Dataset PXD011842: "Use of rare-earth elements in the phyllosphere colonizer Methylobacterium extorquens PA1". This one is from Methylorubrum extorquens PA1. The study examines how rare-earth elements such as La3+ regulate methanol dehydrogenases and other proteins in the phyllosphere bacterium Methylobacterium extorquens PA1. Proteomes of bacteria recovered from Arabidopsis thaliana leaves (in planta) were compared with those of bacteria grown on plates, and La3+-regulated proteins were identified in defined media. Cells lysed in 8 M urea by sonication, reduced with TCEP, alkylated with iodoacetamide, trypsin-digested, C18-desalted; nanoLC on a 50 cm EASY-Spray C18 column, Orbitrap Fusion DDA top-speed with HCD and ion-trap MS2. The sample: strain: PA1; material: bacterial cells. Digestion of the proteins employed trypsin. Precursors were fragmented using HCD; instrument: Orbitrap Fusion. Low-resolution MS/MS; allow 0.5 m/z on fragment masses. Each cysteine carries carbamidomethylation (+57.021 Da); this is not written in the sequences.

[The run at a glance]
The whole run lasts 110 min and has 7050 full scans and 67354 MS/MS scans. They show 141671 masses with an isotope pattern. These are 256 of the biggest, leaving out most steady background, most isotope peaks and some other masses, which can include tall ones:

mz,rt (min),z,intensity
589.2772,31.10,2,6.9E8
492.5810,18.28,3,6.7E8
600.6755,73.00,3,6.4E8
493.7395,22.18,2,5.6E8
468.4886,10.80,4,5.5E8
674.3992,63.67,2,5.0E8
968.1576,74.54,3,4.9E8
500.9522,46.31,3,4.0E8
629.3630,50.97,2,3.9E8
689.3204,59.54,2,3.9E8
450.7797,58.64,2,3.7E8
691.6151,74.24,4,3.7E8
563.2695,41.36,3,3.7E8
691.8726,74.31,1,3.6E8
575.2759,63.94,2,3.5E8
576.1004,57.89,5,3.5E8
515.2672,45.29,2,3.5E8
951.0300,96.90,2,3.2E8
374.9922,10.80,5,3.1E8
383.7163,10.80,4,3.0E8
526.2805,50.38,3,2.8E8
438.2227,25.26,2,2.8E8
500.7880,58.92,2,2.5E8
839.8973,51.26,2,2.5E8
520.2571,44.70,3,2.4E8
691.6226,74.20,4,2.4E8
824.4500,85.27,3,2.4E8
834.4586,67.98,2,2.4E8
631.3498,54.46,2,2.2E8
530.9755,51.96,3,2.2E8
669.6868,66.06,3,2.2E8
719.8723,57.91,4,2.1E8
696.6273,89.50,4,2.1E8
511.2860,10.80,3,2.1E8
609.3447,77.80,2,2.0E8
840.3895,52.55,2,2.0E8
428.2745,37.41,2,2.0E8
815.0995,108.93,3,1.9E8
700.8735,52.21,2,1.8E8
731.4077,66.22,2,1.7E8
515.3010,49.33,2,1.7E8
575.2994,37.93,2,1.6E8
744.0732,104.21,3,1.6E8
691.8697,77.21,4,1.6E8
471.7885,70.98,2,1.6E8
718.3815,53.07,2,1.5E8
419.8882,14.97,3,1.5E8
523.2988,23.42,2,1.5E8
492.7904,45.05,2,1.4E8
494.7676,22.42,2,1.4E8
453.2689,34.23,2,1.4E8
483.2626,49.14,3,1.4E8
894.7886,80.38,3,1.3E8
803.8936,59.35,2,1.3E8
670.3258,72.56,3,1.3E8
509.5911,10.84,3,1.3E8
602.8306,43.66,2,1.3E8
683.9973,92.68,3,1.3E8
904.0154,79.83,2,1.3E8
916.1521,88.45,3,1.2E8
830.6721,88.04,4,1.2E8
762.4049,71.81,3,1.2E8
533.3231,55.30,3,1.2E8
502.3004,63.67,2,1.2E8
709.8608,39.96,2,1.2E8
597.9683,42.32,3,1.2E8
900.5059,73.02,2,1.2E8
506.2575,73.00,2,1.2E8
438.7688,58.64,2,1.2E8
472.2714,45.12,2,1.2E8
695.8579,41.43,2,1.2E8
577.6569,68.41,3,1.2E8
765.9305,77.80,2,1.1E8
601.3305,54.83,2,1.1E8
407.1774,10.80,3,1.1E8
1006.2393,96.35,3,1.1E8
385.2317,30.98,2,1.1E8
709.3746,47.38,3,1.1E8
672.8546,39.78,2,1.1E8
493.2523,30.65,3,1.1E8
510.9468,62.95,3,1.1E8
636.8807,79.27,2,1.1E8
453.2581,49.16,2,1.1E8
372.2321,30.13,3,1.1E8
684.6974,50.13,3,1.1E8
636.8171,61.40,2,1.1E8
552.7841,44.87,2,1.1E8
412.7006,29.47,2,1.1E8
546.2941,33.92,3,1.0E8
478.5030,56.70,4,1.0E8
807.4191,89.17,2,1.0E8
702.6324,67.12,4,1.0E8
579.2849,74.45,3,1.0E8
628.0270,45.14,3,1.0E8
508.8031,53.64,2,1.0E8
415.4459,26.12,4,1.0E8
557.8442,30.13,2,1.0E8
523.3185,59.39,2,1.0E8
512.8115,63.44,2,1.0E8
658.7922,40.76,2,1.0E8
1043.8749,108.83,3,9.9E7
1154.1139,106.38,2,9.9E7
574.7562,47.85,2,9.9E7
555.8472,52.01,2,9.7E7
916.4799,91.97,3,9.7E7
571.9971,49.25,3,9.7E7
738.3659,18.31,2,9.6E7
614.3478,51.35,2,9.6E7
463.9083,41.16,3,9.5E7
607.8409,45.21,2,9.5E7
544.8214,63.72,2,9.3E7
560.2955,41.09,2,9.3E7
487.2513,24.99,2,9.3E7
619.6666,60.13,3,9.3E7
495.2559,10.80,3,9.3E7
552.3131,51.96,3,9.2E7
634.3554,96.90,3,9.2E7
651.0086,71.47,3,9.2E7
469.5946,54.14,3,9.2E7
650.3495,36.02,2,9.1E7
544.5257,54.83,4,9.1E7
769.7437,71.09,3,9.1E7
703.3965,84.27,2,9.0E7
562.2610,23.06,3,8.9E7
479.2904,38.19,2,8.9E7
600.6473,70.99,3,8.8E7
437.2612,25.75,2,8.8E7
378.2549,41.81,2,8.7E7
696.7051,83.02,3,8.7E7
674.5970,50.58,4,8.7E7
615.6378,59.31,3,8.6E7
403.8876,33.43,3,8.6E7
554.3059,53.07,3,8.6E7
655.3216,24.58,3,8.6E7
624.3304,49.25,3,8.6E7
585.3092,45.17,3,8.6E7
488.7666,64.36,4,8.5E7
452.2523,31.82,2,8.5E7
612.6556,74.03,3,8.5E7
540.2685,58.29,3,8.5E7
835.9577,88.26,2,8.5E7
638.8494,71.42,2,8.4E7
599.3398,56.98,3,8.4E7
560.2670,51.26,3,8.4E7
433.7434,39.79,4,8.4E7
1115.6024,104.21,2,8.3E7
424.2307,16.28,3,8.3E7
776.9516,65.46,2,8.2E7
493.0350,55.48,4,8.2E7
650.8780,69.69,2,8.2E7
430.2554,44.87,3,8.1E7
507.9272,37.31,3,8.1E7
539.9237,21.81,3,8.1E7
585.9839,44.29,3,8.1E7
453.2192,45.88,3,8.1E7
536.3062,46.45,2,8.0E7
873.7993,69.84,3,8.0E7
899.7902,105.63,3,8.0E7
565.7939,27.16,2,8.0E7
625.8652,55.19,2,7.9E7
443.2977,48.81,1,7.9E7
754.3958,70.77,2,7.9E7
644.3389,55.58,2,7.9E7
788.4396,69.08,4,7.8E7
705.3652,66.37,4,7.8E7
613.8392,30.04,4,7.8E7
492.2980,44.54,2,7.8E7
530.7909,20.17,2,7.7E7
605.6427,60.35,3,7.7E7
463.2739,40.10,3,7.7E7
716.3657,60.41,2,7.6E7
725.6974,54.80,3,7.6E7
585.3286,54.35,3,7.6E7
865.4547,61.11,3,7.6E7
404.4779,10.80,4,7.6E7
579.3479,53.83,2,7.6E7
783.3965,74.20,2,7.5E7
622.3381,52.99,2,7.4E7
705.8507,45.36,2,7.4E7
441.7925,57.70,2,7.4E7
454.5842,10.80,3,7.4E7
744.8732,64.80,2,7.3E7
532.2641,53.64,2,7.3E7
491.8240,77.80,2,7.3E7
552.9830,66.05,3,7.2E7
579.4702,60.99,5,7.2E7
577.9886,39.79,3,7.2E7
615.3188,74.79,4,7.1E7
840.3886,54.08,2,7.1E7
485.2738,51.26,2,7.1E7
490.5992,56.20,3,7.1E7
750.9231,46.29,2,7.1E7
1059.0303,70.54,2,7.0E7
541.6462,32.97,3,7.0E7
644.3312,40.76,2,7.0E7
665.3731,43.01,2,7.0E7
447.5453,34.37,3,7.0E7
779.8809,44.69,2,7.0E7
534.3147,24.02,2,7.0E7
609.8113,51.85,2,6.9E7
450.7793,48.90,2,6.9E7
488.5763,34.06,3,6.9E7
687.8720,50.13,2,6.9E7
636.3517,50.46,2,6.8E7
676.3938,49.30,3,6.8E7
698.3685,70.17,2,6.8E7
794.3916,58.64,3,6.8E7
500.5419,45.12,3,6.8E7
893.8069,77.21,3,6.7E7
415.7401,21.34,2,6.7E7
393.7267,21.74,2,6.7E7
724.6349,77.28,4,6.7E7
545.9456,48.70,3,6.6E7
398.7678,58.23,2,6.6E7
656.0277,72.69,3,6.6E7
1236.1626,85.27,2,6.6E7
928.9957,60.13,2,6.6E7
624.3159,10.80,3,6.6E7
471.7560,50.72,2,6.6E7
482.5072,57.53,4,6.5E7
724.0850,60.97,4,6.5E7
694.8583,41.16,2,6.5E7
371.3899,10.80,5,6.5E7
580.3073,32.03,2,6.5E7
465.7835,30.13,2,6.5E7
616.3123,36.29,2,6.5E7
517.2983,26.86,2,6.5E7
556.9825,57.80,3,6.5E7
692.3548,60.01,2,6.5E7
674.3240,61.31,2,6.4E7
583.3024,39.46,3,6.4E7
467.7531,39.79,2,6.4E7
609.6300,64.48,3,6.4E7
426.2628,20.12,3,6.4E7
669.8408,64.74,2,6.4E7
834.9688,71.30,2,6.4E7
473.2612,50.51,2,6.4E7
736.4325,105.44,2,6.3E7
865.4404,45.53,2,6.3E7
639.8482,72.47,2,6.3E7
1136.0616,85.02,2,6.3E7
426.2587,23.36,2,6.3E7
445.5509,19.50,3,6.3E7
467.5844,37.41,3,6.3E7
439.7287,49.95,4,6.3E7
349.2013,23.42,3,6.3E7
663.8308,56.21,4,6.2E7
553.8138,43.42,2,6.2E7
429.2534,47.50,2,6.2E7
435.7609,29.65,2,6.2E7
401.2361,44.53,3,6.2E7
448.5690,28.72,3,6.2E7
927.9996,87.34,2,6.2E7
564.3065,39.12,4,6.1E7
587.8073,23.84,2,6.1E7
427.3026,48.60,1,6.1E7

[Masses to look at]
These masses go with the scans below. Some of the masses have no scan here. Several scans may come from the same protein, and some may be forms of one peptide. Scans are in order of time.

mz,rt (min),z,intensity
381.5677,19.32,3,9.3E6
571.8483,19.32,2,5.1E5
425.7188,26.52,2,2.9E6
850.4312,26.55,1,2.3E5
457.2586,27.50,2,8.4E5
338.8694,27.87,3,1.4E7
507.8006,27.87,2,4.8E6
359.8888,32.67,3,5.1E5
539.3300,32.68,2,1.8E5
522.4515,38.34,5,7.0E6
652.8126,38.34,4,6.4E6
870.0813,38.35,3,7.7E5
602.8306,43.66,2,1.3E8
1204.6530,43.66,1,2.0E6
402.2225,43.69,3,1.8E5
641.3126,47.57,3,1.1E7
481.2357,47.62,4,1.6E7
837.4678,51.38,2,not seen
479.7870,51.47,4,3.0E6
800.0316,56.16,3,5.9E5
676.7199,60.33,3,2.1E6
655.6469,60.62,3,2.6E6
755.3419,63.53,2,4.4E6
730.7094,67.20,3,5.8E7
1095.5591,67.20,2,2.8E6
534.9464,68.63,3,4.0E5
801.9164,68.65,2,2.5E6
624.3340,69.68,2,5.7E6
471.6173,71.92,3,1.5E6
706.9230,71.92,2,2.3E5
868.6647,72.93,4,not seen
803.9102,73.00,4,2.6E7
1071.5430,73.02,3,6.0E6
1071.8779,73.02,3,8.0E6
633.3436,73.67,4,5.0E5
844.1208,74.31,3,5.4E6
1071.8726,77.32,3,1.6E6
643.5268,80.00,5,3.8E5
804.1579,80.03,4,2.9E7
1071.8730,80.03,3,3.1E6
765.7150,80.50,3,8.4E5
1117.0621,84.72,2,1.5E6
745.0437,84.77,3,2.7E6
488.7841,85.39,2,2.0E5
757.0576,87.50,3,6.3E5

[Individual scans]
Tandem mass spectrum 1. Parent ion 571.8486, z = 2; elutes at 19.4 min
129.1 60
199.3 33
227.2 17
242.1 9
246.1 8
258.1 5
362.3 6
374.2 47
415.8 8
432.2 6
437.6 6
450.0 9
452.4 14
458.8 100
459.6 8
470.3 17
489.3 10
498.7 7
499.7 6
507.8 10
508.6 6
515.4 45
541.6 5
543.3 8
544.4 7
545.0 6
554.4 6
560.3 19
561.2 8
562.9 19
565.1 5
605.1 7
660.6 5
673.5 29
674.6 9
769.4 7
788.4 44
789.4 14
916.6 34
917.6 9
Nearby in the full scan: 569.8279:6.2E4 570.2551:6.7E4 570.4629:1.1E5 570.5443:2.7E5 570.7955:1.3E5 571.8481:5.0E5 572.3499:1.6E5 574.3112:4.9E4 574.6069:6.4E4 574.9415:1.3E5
Candidates, best first:
1. ILKDLADARK | 0.99
Fragment assignments:
ion	m/z
y1-H2O+	129.1
a2+	199.3
b2+	227.2
y3+	374.2
y8-H2O++	450.0
b4-H2O+	452.4
y8++	458.8
b4+	470.3
y4+	489.3
y9++	515.4
y5-NH3+	543.3
y5+	560.3
y5+ iso1	561.2
precursor-H2O++	562.9
y6+	673.5
y6+ iso1	674.6
b7+	769.4
y7+	788.4
y7+ iso1	789.4
y8+	916.6
y8+ iso1	917.6

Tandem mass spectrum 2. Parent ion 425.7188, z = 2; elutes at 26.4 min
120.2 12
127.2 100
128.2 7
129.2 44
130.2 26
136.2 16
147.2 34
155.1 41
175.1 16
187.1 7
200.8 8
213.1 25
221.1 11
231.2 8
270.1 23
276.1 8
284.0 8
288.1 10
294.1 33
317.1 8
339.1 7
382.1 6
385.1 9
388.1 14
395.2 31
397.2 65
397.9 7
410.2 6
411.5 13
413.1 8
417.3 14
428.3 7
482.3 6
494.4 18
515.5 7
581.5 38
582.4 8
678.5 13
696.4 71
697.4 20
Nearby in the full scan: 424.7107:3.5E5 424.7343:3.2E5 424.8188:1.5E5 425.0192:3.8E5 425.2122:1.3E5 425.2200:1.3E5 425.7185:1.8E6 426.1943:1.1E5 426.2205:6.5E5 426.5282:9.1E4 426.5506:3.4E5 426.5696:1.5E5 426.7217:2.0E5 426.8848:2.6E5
Candidates, best first:
1. GPDSVTFK | 0.99
Fragment assignments:
ion	m/z
immonium F	120.2
a2+	127.2
y1-H2O+	129.2
y1+	147.2
b2+	155.1
b3+	270.1
y2-H2O+	276.1
y2+	294.1
b4-H2O+	339.1
y3+	395.2
y7++	397.2
a5+	428.3
y4+	494.4
y5+	581.5
y5+ iso1	582.4
y6+	696.4
y6+ iso1	697.4

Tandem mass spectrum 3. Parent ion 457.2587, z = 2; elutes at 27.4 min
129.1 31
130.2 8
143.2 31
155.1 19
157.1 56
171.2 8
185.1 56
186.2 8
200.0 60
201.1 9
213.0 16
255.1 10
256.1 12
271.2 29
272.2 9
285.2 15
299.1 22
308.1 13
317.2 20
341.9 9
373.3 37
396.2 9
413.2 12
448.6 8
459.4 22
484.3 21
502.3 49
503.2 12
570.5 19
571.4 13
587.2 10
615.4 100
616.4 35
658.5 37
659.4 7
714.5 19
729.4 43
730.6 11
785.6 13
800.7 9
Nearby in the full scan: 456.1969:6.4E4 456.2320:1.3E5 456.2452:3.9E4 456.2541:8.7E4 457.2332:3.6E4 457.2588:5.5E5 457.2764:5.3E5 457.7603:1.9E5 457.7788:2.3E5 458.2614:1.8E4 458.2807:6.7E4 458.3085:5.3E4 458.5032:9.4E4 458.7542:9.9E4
Candidates, best first:
1. GAAVIETPR | 0.99
Fragment assignments:
ion	m/z
b2+	129.1
y1-H2O+	157.1
b3+	200.0
a4+	271.2
y2+	272.2
y5++	308.1
y3+	373.3
precursor-H2O++	448.6
y4-H2O+	484.3
y4+	502.3
y4+ iso1	503.2
y5+	615.4
y5+ iso1	616.4
y6+	714.5
y7+	785.6

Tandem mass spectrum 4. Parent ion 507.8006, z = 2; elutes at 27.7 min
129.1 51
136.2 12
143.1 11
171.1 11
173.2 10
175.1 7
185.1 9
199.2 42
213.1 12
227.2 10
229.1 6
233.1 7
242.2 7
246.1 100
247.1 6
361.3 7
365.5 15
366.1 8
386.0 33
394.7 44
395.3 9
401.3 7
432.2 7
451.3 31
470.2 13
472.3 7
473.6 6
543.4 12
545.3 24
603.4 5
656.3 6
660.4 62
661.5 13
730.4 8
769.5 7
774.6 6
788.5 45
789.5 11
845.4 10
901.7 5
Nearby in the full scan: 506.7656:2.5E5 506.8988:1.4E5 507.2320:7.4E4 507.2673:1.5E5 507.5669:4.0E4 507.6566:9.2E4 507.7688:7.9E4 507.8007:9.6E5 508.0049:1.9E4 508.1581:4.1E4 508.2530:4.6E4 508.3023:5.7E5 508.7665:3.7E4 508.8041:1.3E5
Against scan 1, the neutral mass is about 128.10 Da lighter. Shared peaks include scan 1's b2+, b4+ and b7+. Shifted by that mass: that scan's y3+ to 246.1 (y2+ here), y4+ to 361.3 (y3+ here), y5+ to 432.2 (y4+ here), y6+ to 545.3 (y5+ here), y7+ to 660.4 (y6+ here).
Candidates, best first:
1. ILKDLADAR | 0.99
Fragment assignments:
ion	m/z
y1+	175.1
a2+	199.2
b2+	227.2
y2-NH3+	229.1
y2+	246.1
y3+	361.3
y7++	394.7
y4+	432.2
y8++	451.3
b4+	470.2
y5+	545.3
y6+	660.4
y6+ iso1	661.5
b7+	769.5
y7+	788.5
y7+ iso1	789.5

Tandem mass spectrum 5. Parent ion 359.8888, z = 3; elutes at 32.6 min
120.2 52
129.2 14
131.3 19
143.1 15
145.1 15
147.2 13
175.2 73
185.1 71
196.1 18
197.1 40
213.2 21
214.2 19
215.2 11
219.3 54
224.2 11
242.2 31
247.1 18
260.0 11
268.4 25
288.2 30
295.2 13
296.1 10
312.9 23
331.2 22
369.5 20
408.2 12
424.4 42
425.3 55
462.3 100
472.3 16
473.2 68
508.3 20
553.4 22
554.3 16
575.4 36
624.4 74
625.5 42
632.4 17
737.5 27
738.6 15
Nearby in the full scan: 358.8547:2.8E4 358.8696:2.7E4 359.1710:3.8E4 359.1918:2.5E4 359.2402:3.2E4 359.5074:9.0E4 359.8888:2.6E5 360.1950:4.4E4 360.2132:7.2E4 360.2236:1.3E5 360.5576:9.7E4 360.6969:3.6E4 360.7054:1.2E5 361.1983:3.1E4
Candidates, best first:
1. VLQIAQHLR | 0.99
Fragment assignments:
ion	m/z
y1+	175.2
a2+ or y4+++	185.1
b2+	213.2
y2+	288.2
y5++	312.9
y6++	369.5
y3+	425.3
y4+	553.4
y5+	624.4
y6+	737.5
y6+ iso1	738.6

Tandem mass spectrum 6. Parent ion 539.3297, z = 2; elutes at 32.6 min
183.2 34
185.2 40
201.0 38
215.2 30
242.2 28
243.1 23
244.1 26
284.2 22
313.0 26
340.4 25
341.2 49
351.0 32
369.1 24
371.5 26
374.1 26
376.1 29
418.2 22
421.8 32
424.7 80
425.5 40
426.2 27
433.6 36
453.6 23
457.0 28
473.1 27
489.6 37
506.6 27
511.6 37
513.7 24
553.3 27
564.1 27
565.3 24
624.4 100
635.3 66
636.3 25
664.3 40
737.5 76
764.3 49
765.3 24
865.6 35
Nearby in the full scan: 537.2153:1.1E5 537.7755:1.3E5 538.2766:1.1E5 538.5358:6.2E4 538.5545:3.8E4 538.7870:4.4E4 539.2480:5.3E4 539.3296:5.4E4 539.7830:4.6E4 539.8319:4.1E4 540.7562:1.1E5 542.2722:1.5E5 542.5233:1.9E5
The same neutral mass as scan 5, at another charge and at about the same time. Shared peaks include that scan's y4+, y5+ and y6+.
Candidates, best first:
1. VLQIAQHLR | 0.99
Fragment assignments:
ion	m/z
a2+	185.2
b3+	341.2
y7++	433.6
y4+	553.3
y5+	624.4
y6+	737.5
y7+	865.6

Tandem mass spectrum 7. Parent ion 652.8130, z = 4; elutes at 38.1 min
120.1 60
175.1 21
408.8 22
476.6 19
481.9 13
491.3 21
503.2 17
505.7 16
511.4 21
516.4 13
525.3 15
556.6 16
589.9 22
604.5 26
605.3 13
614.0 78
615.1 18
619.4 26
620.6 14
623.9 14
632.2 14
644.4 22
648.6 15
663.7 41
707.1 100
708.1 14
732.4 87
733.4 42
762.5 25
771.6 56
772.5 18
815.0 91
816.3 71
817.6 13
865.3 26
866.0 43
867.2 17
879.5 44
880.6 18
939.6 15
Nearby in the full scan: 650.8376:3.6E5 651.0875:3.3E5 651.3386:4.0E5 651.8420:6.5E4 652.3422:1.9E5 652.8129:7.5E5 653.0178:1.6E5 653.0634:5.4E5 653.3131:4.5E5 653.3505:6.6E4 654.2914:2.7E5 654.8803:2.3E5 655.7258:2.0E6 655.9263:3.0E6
Candidates, best first:
1. PRSDYLFTSESVSEGHPDKVSDR | 0.99
Fragment assignments:
ion	m/z
immonium F	120.1
y1+	175.1
y7++	408.8
y5+	604.5
y11++	614.0
b5+	619.4
b5+ iso1	620.6
precursor-H2O++++	648.6
y12++	663.7
y13++	707.1
b6+	732.4
b6+ iso1	733.4
y14-H2O++	762.5
y14++	771.6
y15++	815.0
y16++	865.3
b7+	879.5
b7+ iso1	880.6

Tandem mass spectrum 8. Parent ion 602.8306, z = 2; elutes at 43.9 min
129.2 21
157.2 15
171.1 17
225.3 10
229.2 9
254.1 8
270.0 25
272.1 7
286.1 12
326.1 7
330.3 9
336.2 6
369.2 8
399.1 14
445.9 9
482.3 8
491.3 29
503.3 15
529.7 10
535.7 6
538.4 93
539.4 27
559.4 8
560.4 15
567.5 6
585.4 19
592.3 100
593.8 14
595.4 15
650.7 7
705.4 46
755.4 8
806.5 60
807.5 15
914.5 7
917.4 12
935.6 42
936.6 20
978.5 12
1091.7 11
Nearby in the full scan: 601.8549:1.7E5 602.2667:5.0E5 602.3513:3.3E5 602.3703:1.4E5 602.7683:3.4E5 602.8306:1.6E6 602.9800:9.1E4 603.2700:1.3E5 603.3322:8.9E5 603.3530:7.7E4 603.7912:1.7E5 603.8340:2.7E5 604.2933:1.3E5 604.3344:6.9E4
Candidates, best first:
1. LGVETLTTTNR | 0.99
Fragment assignments:
ion	m/z
y1-H2O+	157.2
b2+	171.1
y2-NH3+	272.1
b5-H2O+	482.3
y4+	491.3
a6+	585.4
y5+	592.3
precursor-H2O++	593.8
b6-H2O+	595.4
y6+	705.4
y7+	806.5
y7+ iso1	807.5
y8-H2O+	917.4
y8+	935.6
y8+ iso1	936.6
y10+	1091.7

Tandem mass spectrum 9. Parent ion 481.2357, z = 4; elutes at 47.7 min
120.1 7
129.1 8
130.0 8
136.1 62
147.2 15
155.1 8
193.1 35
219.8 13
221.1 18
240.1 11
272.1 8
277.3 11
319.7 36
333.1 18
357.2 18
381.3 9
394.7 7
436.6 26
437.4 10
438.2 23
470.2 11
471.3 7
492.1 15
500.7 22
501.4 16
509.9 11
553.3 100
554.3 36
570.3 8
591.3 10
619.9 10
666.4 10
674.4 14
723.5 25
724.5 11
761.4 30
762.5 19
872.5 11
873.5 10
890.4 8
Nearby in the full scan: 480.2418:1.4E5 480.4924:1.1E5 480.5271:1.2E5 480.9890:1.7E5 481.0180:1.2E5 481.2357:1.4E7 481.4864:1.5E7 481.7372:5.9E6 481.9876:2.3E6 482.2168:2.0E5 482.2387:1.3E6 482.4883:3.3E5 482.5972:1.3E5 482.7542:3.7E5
Candidates, best first:
1. EAVRDIGYEQSGFHWK | 0.99
Fragment assignments:
ion	m/z
immonium F	120.1
y1-H2O+	129.1
immonium Y	136.1
y1+	147.2
a3+	272.1
y2+	333.1
y6++	381.3
y9+++	394.7
b4-H2O+	438.2
y3+	470.2
y8++	509.9
b5-H2O+	553.3
b5-H2O+ iso1	554.3
y9++	591.3
y10++	619.9
b6-H2O+	666.4
y5+	674.4
b7-H2O+	723.5
b7-H2O+ iso1	724.5
y6+	761.4
y6+ iso1	762.5
y7-NH3+	872.5

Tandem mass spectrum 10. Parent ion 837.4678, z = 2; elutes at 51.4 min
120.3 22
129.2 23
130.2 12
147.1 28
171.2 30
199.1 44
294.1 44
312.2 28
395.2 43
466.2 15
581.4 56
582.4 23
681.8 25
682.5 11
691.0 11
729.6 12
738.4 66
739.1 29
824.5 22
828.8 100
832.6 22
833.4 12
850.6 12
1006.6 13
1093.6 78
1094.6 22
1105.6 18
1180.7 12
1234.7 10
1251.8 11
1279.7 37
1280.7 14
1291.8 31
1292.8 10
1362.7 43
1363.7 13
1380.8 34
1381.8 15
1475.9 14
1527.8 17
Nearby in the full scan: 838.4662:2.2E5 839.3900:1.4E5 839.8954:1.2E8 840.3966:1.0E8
Relative to scan 2, the neutral mass is about 823.50 Da heavier. The peaks in common include scan 2's y1+, y2+, y3+ and y5+. Shifted by that mass: that scan's b3+ to 1093.6 (b11+ here).
Candidates, best first:
1. VVIAGEVRGPDSVTFK | 0.99
Fragment assignments:
ion	m/z
immonium F	120.3
y1-H2O+	129.2
y1+	147.1
a2+	171.2
b2+	199.1
y2+	294.1
b3+	312.2
y3+	395.2
y5+	581.4
y5+ iso1	582.4
y13++	681.8
b14++	691.0
y14-H2O++	729.6
y14++	738.4
b8+	824.5
precursor-H2O++	828.8
y8+	850.6
y9+	1006.6
b11+	1093.6
b11+ iso1	1094.6
y10+	1105.6
b12+	1180.7
y11+	1234.7
b13+	1279.7
b13+ iso1	1280.7
y12+	1291.8
y12+ iso1	1292.8
y13+	1362.7
b14+	1380.8
b14+ iso1	1381.8
y14+	1475.9
b15+	1527.8

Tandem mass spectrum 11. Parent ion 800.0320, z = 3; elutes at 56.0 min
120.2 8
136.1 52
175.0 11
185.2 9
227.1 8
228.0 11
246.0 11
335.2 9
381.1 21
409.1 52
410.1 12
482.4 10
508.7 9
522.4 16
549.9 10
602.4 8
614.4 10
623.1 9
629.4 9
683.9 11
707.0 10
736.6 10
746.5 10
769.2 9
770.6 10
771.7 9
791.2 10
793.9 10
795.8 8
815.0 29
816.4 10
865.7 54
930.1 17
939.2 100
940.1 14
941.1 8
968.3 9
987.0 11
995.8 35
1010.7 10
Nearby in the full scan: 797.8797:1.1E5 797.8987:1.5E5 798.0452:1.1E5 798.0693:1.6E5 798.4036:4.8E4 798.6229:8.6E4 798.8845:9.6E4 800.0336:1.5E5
Against scan 7, this peptide measures about 210.15 Da lighter. The peaks in common include that scan's y1+, y13++, y15++ and y16++. Moved by the same mass: scan 7's b5+ to 409.1 (b3+ here).
Candidates, best first:
1. [+43.0058]-SDYLFTSESVSEGHPDKVSDR | 0.85
Fragment assignments:
ion	m/z
immonium F	120.2
immonium Y	136.1
y1+	175.0
b2-H2O+	228.0
b2+	246.0
a3+	381.1
b3+	409.1
b3+ iso1	410.1
y13++	707.0
y15++	815.0
y7+	816.4
y16++	865.7
y17-H2O++	930.1
y17++	939.2
b8-H2O+	968.3
y18++	995.8
y9+	1010.7

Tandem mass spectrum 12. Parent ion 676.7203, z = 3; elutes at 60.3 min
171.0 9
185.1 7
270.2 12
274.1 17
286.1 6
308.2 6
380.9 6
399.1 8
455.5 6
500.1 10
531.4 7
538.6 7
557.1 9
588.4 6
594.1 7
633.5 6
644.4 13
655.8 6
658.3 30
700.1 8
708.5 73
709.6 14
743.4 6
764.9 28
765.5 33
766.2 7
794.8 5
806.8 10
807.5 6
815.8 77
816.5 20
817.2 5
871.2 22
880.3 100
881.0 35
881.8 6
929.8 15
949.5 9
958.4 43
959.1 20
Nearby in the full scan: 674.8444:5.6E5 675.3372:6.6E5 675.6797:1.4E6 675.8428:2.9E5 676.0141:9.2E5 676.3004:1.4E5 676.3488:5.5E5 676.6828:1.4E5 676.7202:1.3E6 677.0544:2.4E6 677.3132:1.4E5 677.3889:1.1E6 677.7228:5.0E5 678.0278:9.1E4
Candidates, best first:
1. LGVETLTTTNRVVIAGEVR | 0.99
Fragment assignments:
ion	m/z
b2+	171.0
b3+	270.2
y2+	274.1
b4+	399.1
b5+ or y9++	500.1
y5+	531.4
y10++	557.1
b11++	594.1
y6+	644.4
y12++	658.3
y13++	708.5
y7+	743.4
y14++	764.9
y15-H2O++ or y15-NH3++	806.8
y15++	815.8
y16-H2O++	871.2
y16++	880.3
y17++	929.8
y18-NH3++ or y18-H2O++	949.5
y18++	958.4

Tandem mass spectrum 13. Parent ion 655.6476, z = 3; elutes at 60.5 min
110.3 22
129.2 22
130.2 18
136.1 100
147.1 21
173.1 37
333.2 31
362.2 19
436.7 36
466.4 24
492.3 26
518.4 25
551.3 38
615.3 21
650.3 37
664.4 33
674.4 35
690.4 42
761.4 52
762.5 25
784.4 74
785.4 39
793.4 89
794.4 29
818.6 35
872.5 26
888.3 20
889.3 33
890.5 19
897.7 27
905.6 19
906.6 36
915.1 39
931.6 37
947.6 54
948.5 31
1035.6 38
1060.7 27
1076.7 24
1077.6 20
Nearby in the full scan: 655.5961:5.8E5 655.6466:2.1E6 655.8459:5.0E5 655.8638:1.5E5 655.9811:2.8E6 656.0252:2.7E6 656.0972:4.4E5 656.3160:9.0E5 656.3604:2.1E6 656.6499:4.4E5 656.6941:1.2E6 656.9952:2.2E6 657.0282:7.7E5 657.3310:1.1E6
Compared with scan 9, the neutral mass is about 43.01 Da heavier. Shared peaks include scan 9's y1+, y2+, y5+ and y6+.
Candidates, best first:
1. [+43.0058]-EAVRDIGYEQSGFHWK | 0.85
Fragment assignments:
ion	m/z
immonium H	110.3
immonium Y	136.1
y1+	147.1
b1+	173.1
y2+	333.2
y5+	674.4
y6+	761.4
y6+ iso1	762.5
b7+	784.4
b7+ iso1	785.4
y7+	889.3
b8+	947.6
b8+ iso1	948.5

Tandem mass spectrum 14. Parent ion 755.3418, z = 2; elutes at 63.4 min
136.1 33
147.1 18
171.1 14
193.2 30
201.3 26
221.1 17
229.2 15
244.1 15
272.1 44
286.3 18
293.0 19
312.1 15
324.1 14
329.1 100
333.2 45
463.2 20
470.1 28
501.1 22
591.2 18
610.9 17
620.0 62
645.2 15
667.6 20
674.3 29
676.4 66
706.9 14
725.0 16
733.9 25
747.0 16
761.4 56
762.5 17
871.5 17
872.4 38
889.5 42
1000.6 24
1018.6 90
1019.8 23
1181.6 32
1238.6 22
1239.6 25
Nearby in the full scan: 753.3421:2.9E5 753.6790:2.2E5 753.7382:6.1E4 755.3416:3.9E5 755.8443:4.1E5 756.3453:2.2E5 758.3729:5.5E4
Relative to scan 13, the neutral mass is about 455.25 Da lighter. Shared peaks include that scan's y1+, y2+, y5+, y6+ and y7+. Moved by the same mass: scan 13's b7+ to 329.1 (b3+ here).
Candidates, best first:
1. [+43.0058]-DIGYEQSGFHWK | 0.85
Fragment assignments:
ion	m/z
immonium Y	136.1
y1+	147.1
a2+	244.1
b2+	272.1
b3-NH3+	312.1
b3+	329.1
y2+	333.2
y9++	591.2
y10-H2O++	610.9
y10++	620.0
y5+	674.3
y11++	676.4
y6+	761.4
y6+ iso1	762.5
y7-H2O+	871.5
y7-NH3+	872.4
y7+	889.5
y8+	1018.6
y9+	1181.6
y10+	1238.6

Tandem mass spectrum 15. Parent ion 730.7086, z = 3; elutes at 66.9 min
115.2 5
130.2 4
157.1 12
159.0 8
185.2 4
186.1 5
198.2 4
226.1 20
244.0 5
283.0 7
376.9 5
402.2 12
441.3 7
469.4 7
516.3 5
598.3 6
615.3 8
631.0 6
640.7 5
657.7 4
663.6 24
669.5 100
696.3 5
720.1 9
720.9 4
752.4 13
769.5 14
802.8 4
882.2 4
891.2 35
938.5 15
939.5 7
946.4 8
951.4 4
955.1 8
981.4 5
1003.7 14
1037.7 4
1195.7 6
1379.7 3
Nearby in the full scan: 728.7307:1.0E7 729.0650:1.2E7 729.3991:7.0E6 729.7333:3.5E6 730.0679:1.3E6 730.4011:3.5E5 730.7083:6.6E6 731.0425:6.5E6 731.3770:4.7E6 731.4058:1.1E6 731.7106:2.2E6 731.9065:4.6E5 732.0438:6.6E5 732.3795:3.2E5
Candidates, best first:
1. ALPQGWVNEGTVWHVNPTGK | 0.99
Fragment assignments:
ion	m/z
y1-NH3+	130.2
a2+	157.1
immonium W	159.0
b2+	185.2
y2-H2O+	186.1
y4+	402.2
y5+	516.3
y6+	615.3
y18+++	669.5
y13++ or b13++	720.1
y7+ or b7+	752.4
y14++	769.5
y16-H2O++	882.2
y16++	891.2
y8+	938.5
y8+ iso1	939.5
y17++	955.1
y18++	1003.7
y9+	1037.7
y11+	1195.7

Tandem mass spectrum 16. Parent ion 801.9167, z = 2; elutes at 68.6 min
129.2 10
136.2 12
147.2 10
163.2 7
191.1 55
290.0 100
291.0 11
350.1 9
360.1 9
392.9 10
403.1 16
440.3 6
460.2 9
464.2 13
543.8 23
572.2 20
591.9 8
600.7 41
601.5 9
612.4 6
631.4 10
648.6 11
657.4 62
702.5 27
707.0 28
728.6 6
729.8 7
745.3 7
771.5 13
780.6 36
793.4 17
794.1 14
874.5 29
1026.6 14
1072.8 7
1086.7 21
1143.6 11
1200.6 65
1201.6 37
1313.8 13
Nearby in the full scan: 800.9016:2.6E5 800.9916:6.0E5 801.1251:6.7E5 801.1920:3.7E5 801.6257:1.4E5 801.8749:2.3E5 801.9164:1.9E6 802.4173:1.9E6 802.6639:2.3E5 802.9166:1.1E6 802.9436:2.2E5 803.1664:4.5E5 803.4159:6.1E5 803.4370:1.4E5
Candidates, best first:
1. [+43.0058]-FVIGGPDGDAGLTGRK | 0.90
Fragment assignments:
ion	m/z
y1-H2O+	129.2
y1+	147.2
a1+	163.2
b1+	191.1
b2+	290.0
y3+	360.1
b3+	403.1
b4+	460.2
y11++	543.8
y12++	572.2
y13-H2O++	591.9
y13++	600.7
y6+	631.4
y14-H2O++	648.6
y14++	657.4
y7+	702.5
y15++	707.0
y9+	874.5
y11+	1086.7
y12+	1143.6
y13+	1200.6
y13+ iso1	1201.6
y14+	1313.8

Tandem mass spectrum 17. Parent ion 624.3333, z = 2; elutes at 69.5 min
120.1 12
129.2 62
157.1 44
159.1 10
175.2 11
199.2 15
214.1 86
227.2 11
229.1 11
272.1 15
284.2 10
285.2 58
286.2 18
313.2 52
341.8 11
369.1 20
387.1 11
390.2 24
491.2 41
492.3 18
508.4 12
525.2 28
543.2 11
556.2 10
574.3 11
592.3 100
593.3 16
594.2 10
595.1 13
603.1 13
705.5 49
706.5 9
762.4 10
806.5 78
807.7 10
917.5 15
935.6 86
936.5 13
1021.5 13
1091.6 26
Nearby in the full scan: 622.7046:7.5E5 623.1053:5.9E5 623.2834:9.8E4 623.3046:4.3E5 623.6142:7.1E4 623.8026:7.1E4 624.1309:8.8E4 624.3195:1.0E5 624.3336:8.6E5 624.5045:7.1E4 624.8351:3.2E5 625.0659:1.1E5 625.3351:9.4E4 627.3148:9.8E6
Against scan 8, this peptide measures about 43.01 Da heavier. The peaks in common include scan 8's y4+, y5+, y6+, y7+, y8+ and y10+. Shifted by that mass: that scan's b2+ to 214.1.
Candidates, best first:
1. [+43.0058]-LGVETLTTTNR | 0.90
Fragment assignments:
ion	m/z
a1+	129.2
b1+	157.1
y1+	175.2
b2+	214.1
y2-NH3+	272.1
a3+	285.2
b3+	313.2
y3+	390.2
y4+	491.2
y4+ iso1	492.3
b5-H2O+	525.2
b5+	543.2
y5-H2O+	574.3
y5+	592.3
y5+ iso1	593.3
y6+	705.5
y6+ iso1	706.5
y7+	806.5
y7+ iso1	807.7
y8-H2O+	917.5
y8+	935.6
y8+ iso1	936.5
y10+	1091.6

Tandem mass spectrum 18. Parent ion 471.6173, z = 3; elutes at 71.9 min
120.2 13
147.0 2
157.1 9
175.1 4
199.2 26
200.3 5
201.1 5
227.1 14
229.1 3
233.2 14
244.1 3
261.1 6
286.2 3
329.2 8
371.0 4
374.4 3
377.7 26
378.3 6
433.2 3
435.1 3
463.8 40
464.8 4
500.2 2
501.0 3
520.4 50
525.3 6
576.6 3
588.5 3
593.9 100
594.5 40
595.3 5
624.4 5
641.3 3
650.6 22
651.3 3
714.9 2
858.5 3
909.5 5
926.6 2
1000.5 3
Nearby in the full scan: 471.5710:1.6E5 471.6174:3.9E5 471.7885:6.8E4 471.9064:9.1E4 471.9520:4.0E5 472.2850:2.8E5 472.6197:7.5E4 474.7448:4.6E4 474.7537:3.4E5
Candidates, best first:
1. ILFLGDIVGRPGR | 0.99
Fragment assignments:
ion	m/z
immonium F	120.2
y1-H2O+	157.1
y1+	175.1
a2+	199.2
b2+	227.1
y3+	329.2
b3+	374.4
y7++ or b7-H2O++	377.7
y9++	463.8
y10++	520.4
y5-NH3+	525.3
y11++	593.9
y12++	650.6
y9-NH3+	909.5
y9+	926.6

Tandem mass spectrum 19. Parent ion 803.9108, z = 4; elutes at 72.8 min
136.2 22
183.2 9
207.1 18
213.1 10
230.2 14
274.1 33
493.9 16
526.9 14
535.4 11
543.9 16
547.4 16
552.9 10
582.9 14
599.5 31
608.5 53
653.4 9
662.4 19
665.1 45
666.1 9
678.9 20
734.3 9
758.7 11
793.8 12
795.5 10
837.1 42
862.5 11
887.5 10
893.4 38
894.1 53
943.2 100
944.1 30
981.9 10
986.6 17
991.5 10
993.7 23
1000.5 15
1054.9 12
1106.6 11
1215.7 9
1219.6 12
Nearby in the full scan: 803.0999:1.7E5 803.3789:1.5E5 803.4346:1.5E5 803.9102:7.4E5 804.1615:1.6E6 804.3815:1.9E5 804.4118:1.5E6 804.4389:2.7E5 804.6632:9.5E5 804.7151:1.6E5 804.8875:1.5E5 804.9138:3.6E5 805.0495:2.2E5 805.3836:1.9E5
Candidates, best first:
1. YANGRPVEVTQIVLSTQHLDESLDSADVR | 0.99
Fragment assignments:
ion	m/z
immonium Y	136.2
a2+	207.1
y2+	274.1
b9++	493.9
y5+	547.4
b11++	608.5
y6+	662.4
b12++	665.1
y12++	678.9
y14++	793.8
y15++	837.1
y8+	862.5
b8+	887.5
y16++	893.4
y17++	943.2
b9+	986.6
y9+	991.5
y27+++	993.7
y10+	1106.6
b11+	1215.7
y11+	1219.6

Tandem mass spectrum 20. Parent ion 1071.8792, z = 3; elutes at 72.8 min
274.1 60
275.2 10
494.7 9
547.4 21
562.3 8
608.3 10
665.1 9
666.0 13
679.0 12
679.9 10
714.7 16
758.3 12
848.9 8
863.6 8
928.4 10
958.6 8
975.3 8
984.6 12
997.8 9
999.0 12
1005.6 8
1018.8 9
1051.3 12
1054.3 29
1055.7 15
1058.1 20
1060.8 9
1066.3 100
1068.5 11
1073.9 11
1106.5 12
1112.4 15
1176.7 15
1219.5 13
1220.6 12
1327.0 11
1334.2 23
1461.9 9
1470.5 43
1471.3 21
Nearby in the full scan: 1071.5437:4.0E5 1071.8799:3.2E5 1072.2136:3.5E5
Candidates, best first:
1. YANGRPVEVTQIVLSTQHLDESLDSADVR via the M+1 peak | 0.75
2. YANGRPVEVTQIVLSTQ[+0.9840]HLDESLDSADVR | 0.05
A deamidated peptide is hard to tell from a heavier isotope of the unmodified one.
Fragment assignments (first sequence):
ion	m/z
y2+	274.1
b5+	562.3
b11++	608.3
y12++	679.0
b13++	714.7
b7+	758.3
a9+	958.6
b18++	997.8
y10+	1106.5
y11+	1219.5
y11+ iso1	1220.6
b27++	1470.5

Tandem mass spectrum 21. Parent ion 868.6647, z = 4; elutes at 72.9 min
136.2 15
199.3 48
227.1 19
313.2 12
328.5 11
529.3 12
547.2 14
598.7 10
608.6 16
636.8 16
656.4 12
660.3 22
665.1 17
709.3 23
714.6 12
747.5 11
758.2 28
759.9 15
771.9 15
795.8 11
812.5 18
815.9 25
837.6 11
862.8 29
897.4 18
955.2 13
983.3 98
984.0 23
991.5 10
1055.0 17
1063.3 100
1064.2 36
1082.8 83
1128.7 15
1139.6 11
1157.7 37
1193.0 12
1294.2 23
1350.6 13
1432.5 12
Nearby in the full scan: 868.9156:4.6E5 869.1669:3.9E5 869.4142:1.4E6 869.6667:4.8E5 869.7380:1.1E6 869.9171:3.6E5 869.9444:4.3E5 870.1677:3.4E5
Candidates, best first:
1. ILPGGTAYLSDAGMCGDYDSVLGMQKDEPVRR | 0.99
Fragment assignments:
ion	m/z
immonium Y	136.2
a2+	199.3
b2+	227.1
y2-H2O+	313.2
y10++	608.6
y16+++	636.8
y5+	656.4
y11++	665.1
y18+++	709.3
y12++	714.6
y13++	758.2
y20+++	771.9
y21+++	795.8
y23+++	862.8
y17++	983.3
y18++	1063.3
y30+++	1082.8
y19++	1128.7
y21++	1193.0

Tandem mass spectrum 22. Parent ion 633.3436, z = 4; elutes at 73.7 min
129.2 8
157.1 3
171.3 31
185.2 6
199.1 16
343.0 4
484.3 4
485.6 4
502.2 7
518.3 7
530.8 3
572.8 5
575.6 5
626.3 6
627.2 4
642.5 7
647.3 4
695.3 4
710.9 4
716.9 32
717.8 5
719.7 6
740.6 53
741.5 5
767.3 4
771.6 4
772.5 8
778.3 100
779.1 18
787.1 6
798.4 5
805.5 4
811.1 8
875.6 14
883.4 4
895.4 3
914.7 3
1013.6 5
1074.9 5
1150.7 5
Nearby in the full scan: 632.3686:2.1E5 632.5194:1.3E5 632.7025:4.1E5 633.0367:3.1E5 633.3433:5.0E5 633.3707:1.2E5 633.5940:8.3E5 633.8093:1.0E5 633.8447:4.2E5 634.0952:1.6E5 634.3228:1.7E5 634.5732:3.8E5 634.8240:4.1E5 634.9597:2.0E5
Candidates, best first:
1. VVIAGEVRGPDSVTFKDLEELTR | 0.99
Fragment assignments:
ion	m/z
a2+	171.3
b2+	199.1
y4+	518.3
y5+	647.3
y19+++	716.9
y12++	719.7
y20+++	740.6
y21-H2O+++ or y21-NH3+++	772.5
y21+++	778.3
y7+	875.6
y19++	1074.9
y9+	1150.7

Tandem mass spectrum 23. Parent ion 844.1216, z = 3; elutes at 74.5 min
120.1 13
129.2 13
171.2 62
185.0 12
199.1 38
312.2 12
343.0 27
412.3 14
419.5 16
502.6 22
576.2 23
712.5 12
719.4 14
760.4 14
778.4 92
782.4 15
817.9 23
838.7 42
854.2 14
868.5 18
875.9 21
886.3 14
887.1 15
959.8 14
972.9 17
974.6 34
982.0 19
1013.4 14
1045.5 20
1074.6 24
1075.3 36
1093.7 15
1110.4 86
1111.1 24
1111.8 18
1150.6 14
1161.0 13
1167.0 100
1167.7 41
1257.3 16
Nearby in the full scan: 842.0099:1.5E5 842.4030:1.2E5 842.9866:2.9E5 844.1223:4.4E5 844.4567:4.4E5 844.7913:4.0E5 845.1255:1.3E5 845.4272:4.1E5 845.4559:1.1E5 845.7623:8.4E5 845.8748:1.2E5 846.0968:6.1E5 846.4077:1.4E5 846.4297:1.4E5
The same neutral mass as scan 22, in a different charge state. The peaks in common include that scan's b2+, y9+, y12++, y19++ and y21+++.
Candidates, best first:
1. VVIAGEVRGPDSVTFKDLEELTR | 0.90
Fragment assignments:
ion	m/z
immonium F	120.1
a2+	171.2
b2+	199.1
b3+	312.2
a5+	412.3
y8++	502.6
y12++	719.4
y6+	760.4
y21+++	778.4
y15++	854.2
b17++	886.3
y17++	982.0
y19++	1074.6
b11+	1093.7
y20++	1110.4
y9+	1150.6
y21++	1167.0

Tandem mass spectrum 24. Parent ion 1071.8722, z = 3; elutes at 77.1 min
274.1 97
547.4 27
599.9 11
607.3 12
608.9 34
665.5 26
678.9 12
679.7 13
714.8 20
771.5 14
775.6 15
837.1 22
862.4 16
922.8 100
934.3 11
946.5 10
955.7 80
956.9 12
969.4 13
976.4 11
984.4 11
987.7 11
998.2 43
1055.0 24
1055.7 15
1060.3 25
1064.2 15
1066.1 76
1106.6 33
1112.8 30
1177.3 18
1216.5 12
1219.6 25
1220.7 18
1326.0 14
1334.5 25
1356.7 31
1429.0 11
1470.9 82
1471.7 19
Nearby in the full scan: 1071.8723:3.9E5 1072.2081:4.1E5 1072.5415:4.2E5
Candidates, best first:
1. YAN[+0.9840]GRPVEVTQIVLSTQHLDESLDSADVR | 0.40
Fragment assignments:
ion	m/z
y2+	274.1
y5+	547.4
b11++	608.9
b12++	665.5
y12++	678.9
b13++	714.8
b14++	771.5
y7+	775.6
y15++	837.1
y8+	862.4
y26+++	955.7
b9+	987.7
b18++	998.2
precursor-H2O+++	1066.1
y10+	1106.6
b11+	1216.5
y11+	1219.6
y11+ iso1	1220.7
b24++	1334.5
y12+	1356.7
b13+	1429.0
b27++	1470.9

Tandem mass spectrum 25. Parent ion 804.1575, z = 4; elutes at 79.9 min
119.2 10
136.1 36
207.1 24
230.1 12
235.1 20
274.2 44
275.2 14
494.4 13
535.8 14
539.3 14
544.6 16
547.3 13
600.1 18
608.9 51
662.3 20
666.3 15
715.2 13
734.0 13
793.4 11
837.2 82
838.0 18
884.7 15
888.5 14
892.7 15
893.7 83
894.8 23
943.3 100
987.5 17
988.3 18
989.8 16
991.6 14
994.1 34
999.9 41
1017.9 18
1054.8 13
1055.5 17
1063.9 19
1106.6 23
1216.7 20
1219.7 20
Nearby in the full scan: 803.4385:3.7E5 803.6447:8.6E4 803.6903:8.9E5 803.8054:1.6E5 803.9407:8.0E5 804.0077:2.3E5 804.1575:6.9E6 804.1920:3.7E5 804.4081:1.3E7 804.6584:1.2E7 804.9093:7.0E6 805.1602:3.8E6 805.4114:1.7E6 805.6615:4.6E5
Against scan 19, the neutral mass is about 0.99 Da heavier. Recurring here: scan 19's y9+, y10+, y11+, y14++, y15++, y16++, y17++ and y27+++.
Candidates, best first:
1. YAN[+0.9840]GRPVEVTQIVLSTQHLDESLDSADVR | 0.90
Fragment assignments:
ion	m/z
immonium Y	136.1
a2+	207.1
b2+	235.1
y2+	274.2
b9++	494.4
y5+	547.3
b11++	608.9
y6+	662.3
b13++	715.2
y14++	793.4
y15++	837.2
y24+++ or y16-H2O++	884.7
b8+	888.5
y16++	893.7
y17++	943.3
b9+	987.5
y9+	991.6
y27+++	994.1
y18++	999.9
y28+++	1017.9
b19++ or y19-H2O++	1054.8
y19++	1063.9
y10+	1106.6
b11+	1216.7
y11+	1219.7

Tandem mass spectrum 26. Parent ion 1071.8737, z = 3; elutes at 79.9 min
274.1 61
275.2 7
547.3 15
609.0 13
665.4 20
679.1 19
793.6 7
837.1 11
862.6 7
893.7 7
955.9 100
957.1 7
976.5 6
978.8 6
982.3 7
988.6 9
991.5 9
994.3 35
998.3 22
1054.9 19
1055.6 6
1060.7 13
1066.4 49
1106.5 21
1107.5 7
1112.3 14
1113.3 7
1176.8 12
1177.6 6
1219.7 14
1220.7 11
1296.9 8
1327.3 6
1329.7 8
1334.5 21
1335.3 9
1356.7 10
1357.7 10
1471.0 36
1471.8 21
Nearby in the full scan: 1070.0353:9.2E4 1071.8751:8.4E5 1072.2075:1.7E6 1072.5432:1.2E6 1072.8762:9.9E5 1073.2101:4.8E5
Same neutral mass as scan 25, at another charge and at about the same time. Recurring here: that scan's y5+, y9+, y10+, y11+, y14++, y15++, y16++ and y27+++.
Candidates, best first:
1. YAN[+0.9840]GRPVEVTQIVLSTQHLDESLDSADVR | 0.70
2. YANGRPVEVTQ[+0.9840]IVLSTQHLDESLDSADVR | 0.05
The fragments leave the site open.
Fragment assignments (first sequence):
ion	m/z
y2+	274.1
y5+	547.3
b11++	609.0
b12++	665.4
y12++	679.1
y14++	793.6
y15++	837.1
y8+	862.6
y16++	893.7
y26+++	955.9
y9+	991.5
y27+++	994.3
b18++	998.3
b19++ or y19-H2O++	1054.9
y10+	1106.5
y10+ iso1	1107.5
b20++	1112.3
b21++	1176.8
y11+	1219.7
y11+ iso1	1220.7
b12+	1329.7
b24++	1334.5
y12+	1356.7
y12+ iso1	1357.7
b27++	1471.0

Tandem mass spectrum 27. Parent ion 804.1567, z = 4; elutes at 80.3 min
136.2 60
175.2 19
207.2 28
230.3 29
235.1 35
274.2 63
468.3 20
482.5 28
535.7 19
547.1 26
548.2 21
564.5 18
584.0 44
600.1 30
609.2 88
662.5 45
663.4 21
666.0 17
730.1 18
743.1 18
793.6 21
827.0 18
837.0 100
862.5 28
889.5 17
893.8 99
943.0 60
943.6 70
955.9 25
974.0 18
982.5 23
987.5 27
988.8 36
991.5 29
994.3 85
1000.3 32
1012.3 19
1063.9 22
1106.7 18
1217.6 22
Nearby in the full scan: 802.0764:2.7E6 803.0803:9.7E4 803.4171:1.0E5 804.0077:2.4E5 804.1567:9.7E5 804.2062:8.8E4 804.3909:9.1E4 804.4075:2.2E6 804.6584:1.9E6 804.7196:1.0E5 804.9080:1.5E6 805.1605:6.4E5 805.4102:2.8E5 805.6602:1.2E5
The same precursor as scan 25 and at about the same time. Shared peaks include that scan's y9+, y10+, y14++, y15++, y16++, y17++, y19++ and y27+++.
Candidates, best first:
1. YAN[+0.9840]GRPVEVTQIVLSTQHLDESLDSADVR | 0.60
2. YANGR[+0.9840]PVEVTQIVLSTQHLDESLDSADVR | 0.30
The fragments leave the site open.
Fragment assignments (first sequence):
ion	m/z
immonium Y	136.2
y1+	175.2
a2+	207.2
b2+	235.1
y2+	274.2
y5+	547.1
b11++	609.2
y6+	662.5
y6+ iso1	663.4
y13++ or y20+++	743.1
y14++	793.6
y15++	837.0
y8+	862.5
y16++	893.8
y17++	943.0
y26+++	955.9
b9+	987.5
y9+	991.5
y27+++	994.3
y19++	1063.9
y10+	1106.7

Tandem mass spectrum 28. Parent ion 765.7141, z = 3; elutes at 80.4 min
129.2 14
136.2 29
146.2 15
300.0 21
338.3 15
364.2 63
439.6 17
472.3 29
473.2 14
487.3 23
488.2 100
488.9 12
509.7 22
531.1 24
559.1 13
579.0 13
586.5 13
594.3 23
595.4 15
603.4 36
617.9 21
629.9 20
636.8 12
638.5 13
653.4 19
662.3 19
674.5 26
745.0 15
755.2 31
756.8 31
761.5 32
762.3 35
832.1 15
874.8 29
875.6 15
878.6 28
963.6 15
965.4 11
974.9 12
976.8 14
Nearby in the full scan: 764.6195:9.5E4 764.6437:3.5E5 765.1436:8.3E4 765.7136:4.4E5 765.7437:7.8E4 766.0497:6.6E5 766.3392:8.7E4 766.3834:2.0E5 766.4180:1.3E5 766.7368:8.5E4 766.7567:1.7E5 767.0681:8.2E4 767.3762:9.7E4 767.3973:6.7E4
Candidates, best first:
1. VSDRISDTVVDAYLSAMPEAR | 0.90
Fragment assignments:
ion	m/z
immonium Y	136.2
y4+	472.3
b9++	487.3
b11++	594.3
y5+	603.4
b12++	629.9
y12++	662.3
y6+	674.5
y7+	761.5
y14++	762.3
y8+ or b8+	874.8

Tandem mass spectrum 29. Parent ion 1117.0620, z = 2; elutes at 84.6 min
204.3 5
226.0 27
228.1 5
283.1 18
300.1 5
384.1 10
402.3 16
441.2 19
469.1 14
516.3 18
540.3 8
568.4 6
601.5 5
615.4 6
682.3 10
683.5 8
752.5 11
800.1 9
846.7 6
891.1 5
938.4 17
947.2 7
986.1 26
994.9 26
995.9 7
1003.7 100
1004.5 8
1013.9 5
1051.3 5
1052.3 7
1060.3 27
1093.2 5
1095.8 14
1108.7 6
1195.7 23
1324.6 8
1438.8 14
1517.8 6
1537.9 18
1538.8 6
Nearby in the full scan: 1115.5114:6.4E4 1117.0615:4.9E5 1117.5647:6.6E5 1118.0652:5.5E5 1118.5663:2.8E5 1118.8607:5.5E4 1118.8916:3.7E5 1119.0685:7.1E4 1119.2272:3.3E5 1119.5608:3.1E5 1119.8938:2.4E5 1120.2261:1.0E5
Against scan 15, the neutral mass is about 43.01 Da heavier. Recurring here: scan 15's y4+, y5+, y6+, y8+, y11+, y16++ and y18++. Moved by the same mass: that scan's b2+ to 228.1.
Candidates, best first:
1. [+43.0058]-ALPQGWVNEGTVWHVNPTGK | 0.85
Fragment assignments:
ion	m/z
y2+	204.3
b2+	228.1
y4+	402.3
y5+	516.3
y6+	615.4
y7+	752.5
y16++	891.1
y8+	938.4
y18++	1003.7
y19++	1060.3
y11+	1195.7
y12+	1324.6
y13+	1438.8
y14+	1537.9
y14+ iso1	1538.8

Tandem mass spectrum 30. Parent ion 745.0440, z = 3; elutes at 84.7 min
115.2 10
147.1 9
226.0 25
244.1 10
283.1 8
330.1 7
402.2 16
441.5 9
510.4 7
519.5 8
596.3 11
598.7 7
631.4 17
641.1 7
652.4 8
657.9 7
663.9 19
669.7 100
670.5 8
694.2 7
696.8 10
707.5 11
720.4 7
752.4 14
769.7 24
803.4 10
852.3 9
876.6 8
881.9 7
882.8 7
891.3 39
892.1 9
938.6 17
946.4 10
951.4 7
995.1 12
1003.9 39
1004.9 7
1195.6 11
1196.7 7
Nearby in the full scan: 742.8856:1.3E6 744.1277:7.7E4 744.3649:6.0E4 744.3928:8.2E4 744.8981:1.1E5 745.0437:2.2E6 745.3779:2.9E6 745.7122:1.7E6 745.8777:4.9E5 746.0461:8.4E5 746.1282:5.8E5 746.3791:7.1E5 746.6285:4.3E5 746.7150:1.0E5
The same neutral mass as scan 29, in a different charge state and at about the same time. The peaks in common include scan 29's y4+, y7+, y8+, y11+, y16++ and y18++.
Candidates, best first:
1. [+43.0058]-ALPQGWVNEGTVWHVNPTGK | 0.85
Fragment assignments:
ion	m/z
b1+	115.2
y1+	147.1
y4+	402.2
b5+	510.4
y9++	519.5
y18+++	669.7
y7+	752.4
y14++	769.7
y16-H2O++	881.9
y16++	891.3
y8+	938.6
y18++	1003.9
y11+	1195.6
y11+ iso1	1196.7

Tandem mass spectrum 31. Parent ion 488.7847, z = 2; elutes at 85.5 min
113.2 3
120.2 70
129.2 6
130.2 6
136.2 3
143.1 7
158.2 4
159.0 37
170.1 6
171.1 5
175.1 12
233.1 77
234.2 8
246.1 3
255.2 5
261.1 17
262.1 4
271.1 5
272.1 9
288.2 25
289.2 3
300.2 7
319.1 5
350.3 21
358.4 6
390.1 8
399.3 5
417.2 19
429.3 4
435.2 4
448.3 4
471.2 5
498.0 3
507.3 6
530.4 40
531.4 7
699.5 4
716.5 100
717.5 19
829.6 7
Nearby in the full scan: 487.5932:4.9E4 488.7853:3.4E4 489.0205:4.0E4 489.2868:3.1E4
Candidates, best first:
1. FLWLELR | 0.99
Fragment assignments:
ion	m/z
y1-NH3+	158.2
immonium W	159.0
y1+	175.1
a2+	233.1
b2+	261.1
y2-NH3+	271.1
y2+	288.2
y3-H2O+	399.3
y3+	417.2
b3-H2O+	429.3
y4+	530.4
y4+ iso1	531.4
y5-NH3+	699.5
y5+	716.5
y5+ iso1	717.5
y6+	829.6

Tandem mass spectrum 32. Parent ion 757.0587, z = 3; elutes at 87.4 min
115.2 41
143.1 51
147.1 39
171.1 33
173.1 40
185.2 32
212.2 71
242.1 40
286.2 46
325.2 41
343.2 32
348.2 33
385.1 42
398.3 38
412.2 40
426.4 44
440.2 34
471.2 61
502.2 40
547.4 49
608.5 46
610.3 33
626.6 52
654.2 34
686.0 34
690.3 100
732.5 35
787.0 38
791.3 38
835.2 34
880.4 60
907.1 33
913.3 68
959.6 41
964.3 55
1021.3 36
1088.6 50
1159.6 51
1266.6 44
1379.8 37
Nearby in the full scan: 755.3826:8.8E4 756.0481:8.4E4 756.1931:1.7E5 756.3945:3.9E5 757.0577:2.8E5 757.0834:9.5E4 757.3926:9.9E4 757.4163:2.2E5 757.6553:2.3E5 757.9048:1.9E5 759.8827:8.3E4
Candidates, best first:
1. AASLTMDTVLGEMELVHAGPVK | 0.99
Fragment assignments:
ion	m/z
a2+	115.2
b2+	143.1
y1+	147.1
y3-H2O+ or b4-H2O+	325.2
y3+ or b4+	343.2
y5+	471.2
y6+	608.5
b7+ or y13++	690.3
b8+	791.3
y17++	913.3
y18++ or b19++	964.3
y12+	1266.6
y13+	1379.8

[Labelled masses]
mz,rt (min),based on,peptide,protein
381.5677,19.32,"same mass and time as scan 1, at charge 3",ILKDLADARK,metK
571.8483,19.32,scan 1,ILKDLADARK,metK
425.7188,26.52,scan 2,GPDSVTFK,metK
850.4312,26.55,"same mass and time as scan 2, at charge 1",GPDSVTFK,metK
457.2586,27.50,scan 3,GAAVIETPR,TIGR00282 family metallophosphoesterase (A0AAX3WLG8)
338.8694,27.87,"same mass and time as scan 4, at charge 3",ILKDLADAR,metK
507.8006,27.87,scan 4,ILKDLADAR,metK
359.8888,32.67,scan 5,VLQIAQHLR,HD domain-containing protein (A0AAX3W8Z7)
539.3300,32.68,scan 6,VLQIAQHLR,HD domain-containing protein (A0AAX3W8Z7)
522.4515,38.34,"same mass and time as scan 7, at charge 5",PRSDYLFTSESVSEGHPDKVSDR,metK
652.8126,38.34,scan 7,PRSDYLFTSESVSEGHPDKVSDR,metK
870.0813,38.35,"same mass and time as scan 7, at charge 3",PRSDYLFTSESVSEGHPDKVSDR,metK
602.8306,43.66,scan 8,LGVETLTTTNR,metK
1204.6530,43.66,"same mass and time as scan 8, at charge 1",LGVETLTTTNR,metK
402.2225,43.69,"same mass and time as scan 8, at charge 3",LGVETLTTTNR,metK
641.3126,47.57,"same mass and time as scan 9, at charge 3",EAVRDIGYEQSGFHWK,metK
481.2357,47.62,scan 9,EAVRDIGYEQSGFHWK,metK
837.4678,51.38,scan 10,VVIAGEVRGPDSVTFK,metK
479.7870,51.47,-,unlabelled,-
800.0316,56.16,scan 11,[+43.0058]-SDYLFTSESVSEGHPDKVSDR,metK
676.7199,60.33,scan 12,LGVETLTTTNRVVIAGEVR,metK
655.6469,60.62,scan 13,[+43.0058]-EAVRDIGYEQSGFHWK,metK
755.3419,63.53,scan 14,[+43.0058]-DIGYEQSGFHWK,metK
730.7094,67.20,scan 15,ALPQGWVNEGTVWHVNPTGK,metK
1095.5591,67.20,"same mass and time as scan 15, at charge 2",ALPQGWVNEGTVWHVNPTGK,metK
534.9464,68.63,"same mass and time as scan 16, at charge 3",[+43.0058]-FVIGGPDGDAGLTGRK,metK
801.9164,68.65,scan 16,[+43.0058]-FVIGGPDGDAGLTGRK,metK
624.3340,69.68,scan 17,[+43.0058]-LGVETLTTTNR,metK
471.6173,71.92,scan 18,ILFLGDIVGRPGR,TIGR00282 family metallophosphoesterase (A0AAX3WLG8)
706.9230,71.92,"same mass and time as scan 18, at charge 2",ILFLGDIVGRPGR,TIGR00282 family metallophosphoesterase (A0AAX3WLG8)
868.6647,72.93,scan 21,ILPGGTAYLSDAGMCGDYDSVLGMQKDEPVRR,TIGR00282 family metallophosphoesterase (A0AAX3WLG8)
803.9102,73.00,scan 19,YANGRPVEVTQIVLSTQHLDESLDSADVR,metK
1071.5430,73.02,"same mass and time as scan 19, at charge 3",YANGRPVEVTQIVLSTQHLDESLDSADVR,metK
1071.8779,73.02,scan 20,YANGRPVEVTQIVLSTQHLDESLDSADVR via the M+1 peak (uncertain),metK
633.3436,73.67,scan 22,VVIAGEVRGPDSVTFKDLEELTR,metK
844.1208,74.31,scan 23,VVIAGEVRGPDSVTFKDLEELTR,metK
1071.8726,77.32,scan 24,YAN[+0.9840]GRPVEVTQIVLSTQHLDESLDSADVR (only a guess),"metK, if the peptide is right"
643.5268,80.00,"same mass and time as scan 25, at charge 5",YAN[+0.9840]GRPVEVTQIVLSTQHLDESLDSADVR,metK
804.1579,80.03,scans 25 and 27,YAN[+0.9840]GRPVEVTQIVLSTQHLDESLDSADVR,metK
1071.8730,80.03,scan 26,YAN[+0.9840]GRPVEVTQIVLSTQHLDESLDSADVR (uncertain),"metK, if the peptide is right"
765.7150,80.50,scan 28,VSDRISDTVVDAYLSAMPEAR,metK
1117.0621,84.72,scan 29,[+43.0058]-ALPQGWVNEGTVWHVNPTGK,metK
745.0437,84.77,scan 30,[+43.0058]-ALPQGWVNEGTVWHVNPTGK,metK
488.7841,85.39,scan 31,FLWLELR,N-acetyltransferase (A0AAX3WFP1)
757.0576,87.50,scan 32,AASLTMDTVLGEMELVHAGPVK,HD domain-containing protein (A0AAX3W8Z7)

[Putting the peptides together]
- Scans 1, 2, 4, 7, 8, 9, 10, 11, 12, 13, 14, 15, 16, 17, 19, 20, 22, 23, 25, 27, 28, 29 and 30: 15 peptides of S-adenosylmethionine synthase (metK, A9W731, Methylorubrum extorquens). These scans cover residues 2-91, 148-157, 178-206 and 216-251 of its 391 residues. Scans 24 and 26 may belong here too.
- Scans 3, 18 and 21: 3 peptides of TIGR00282 family metallophosphoesterase (KEC54_13265, A0AAX3WLG8, Methylorubrum extorquens). These scans cover residues 3-15, 99-107 and 188-219 of its 273 residues.
- Scans 5, 6 and 32: 2 peptides of HD domain-containing protein (KEC54_15095, A0AAX3W8Z7, Methylorubrum extorquens). These scans cover residues 263-293 of its 306 residues.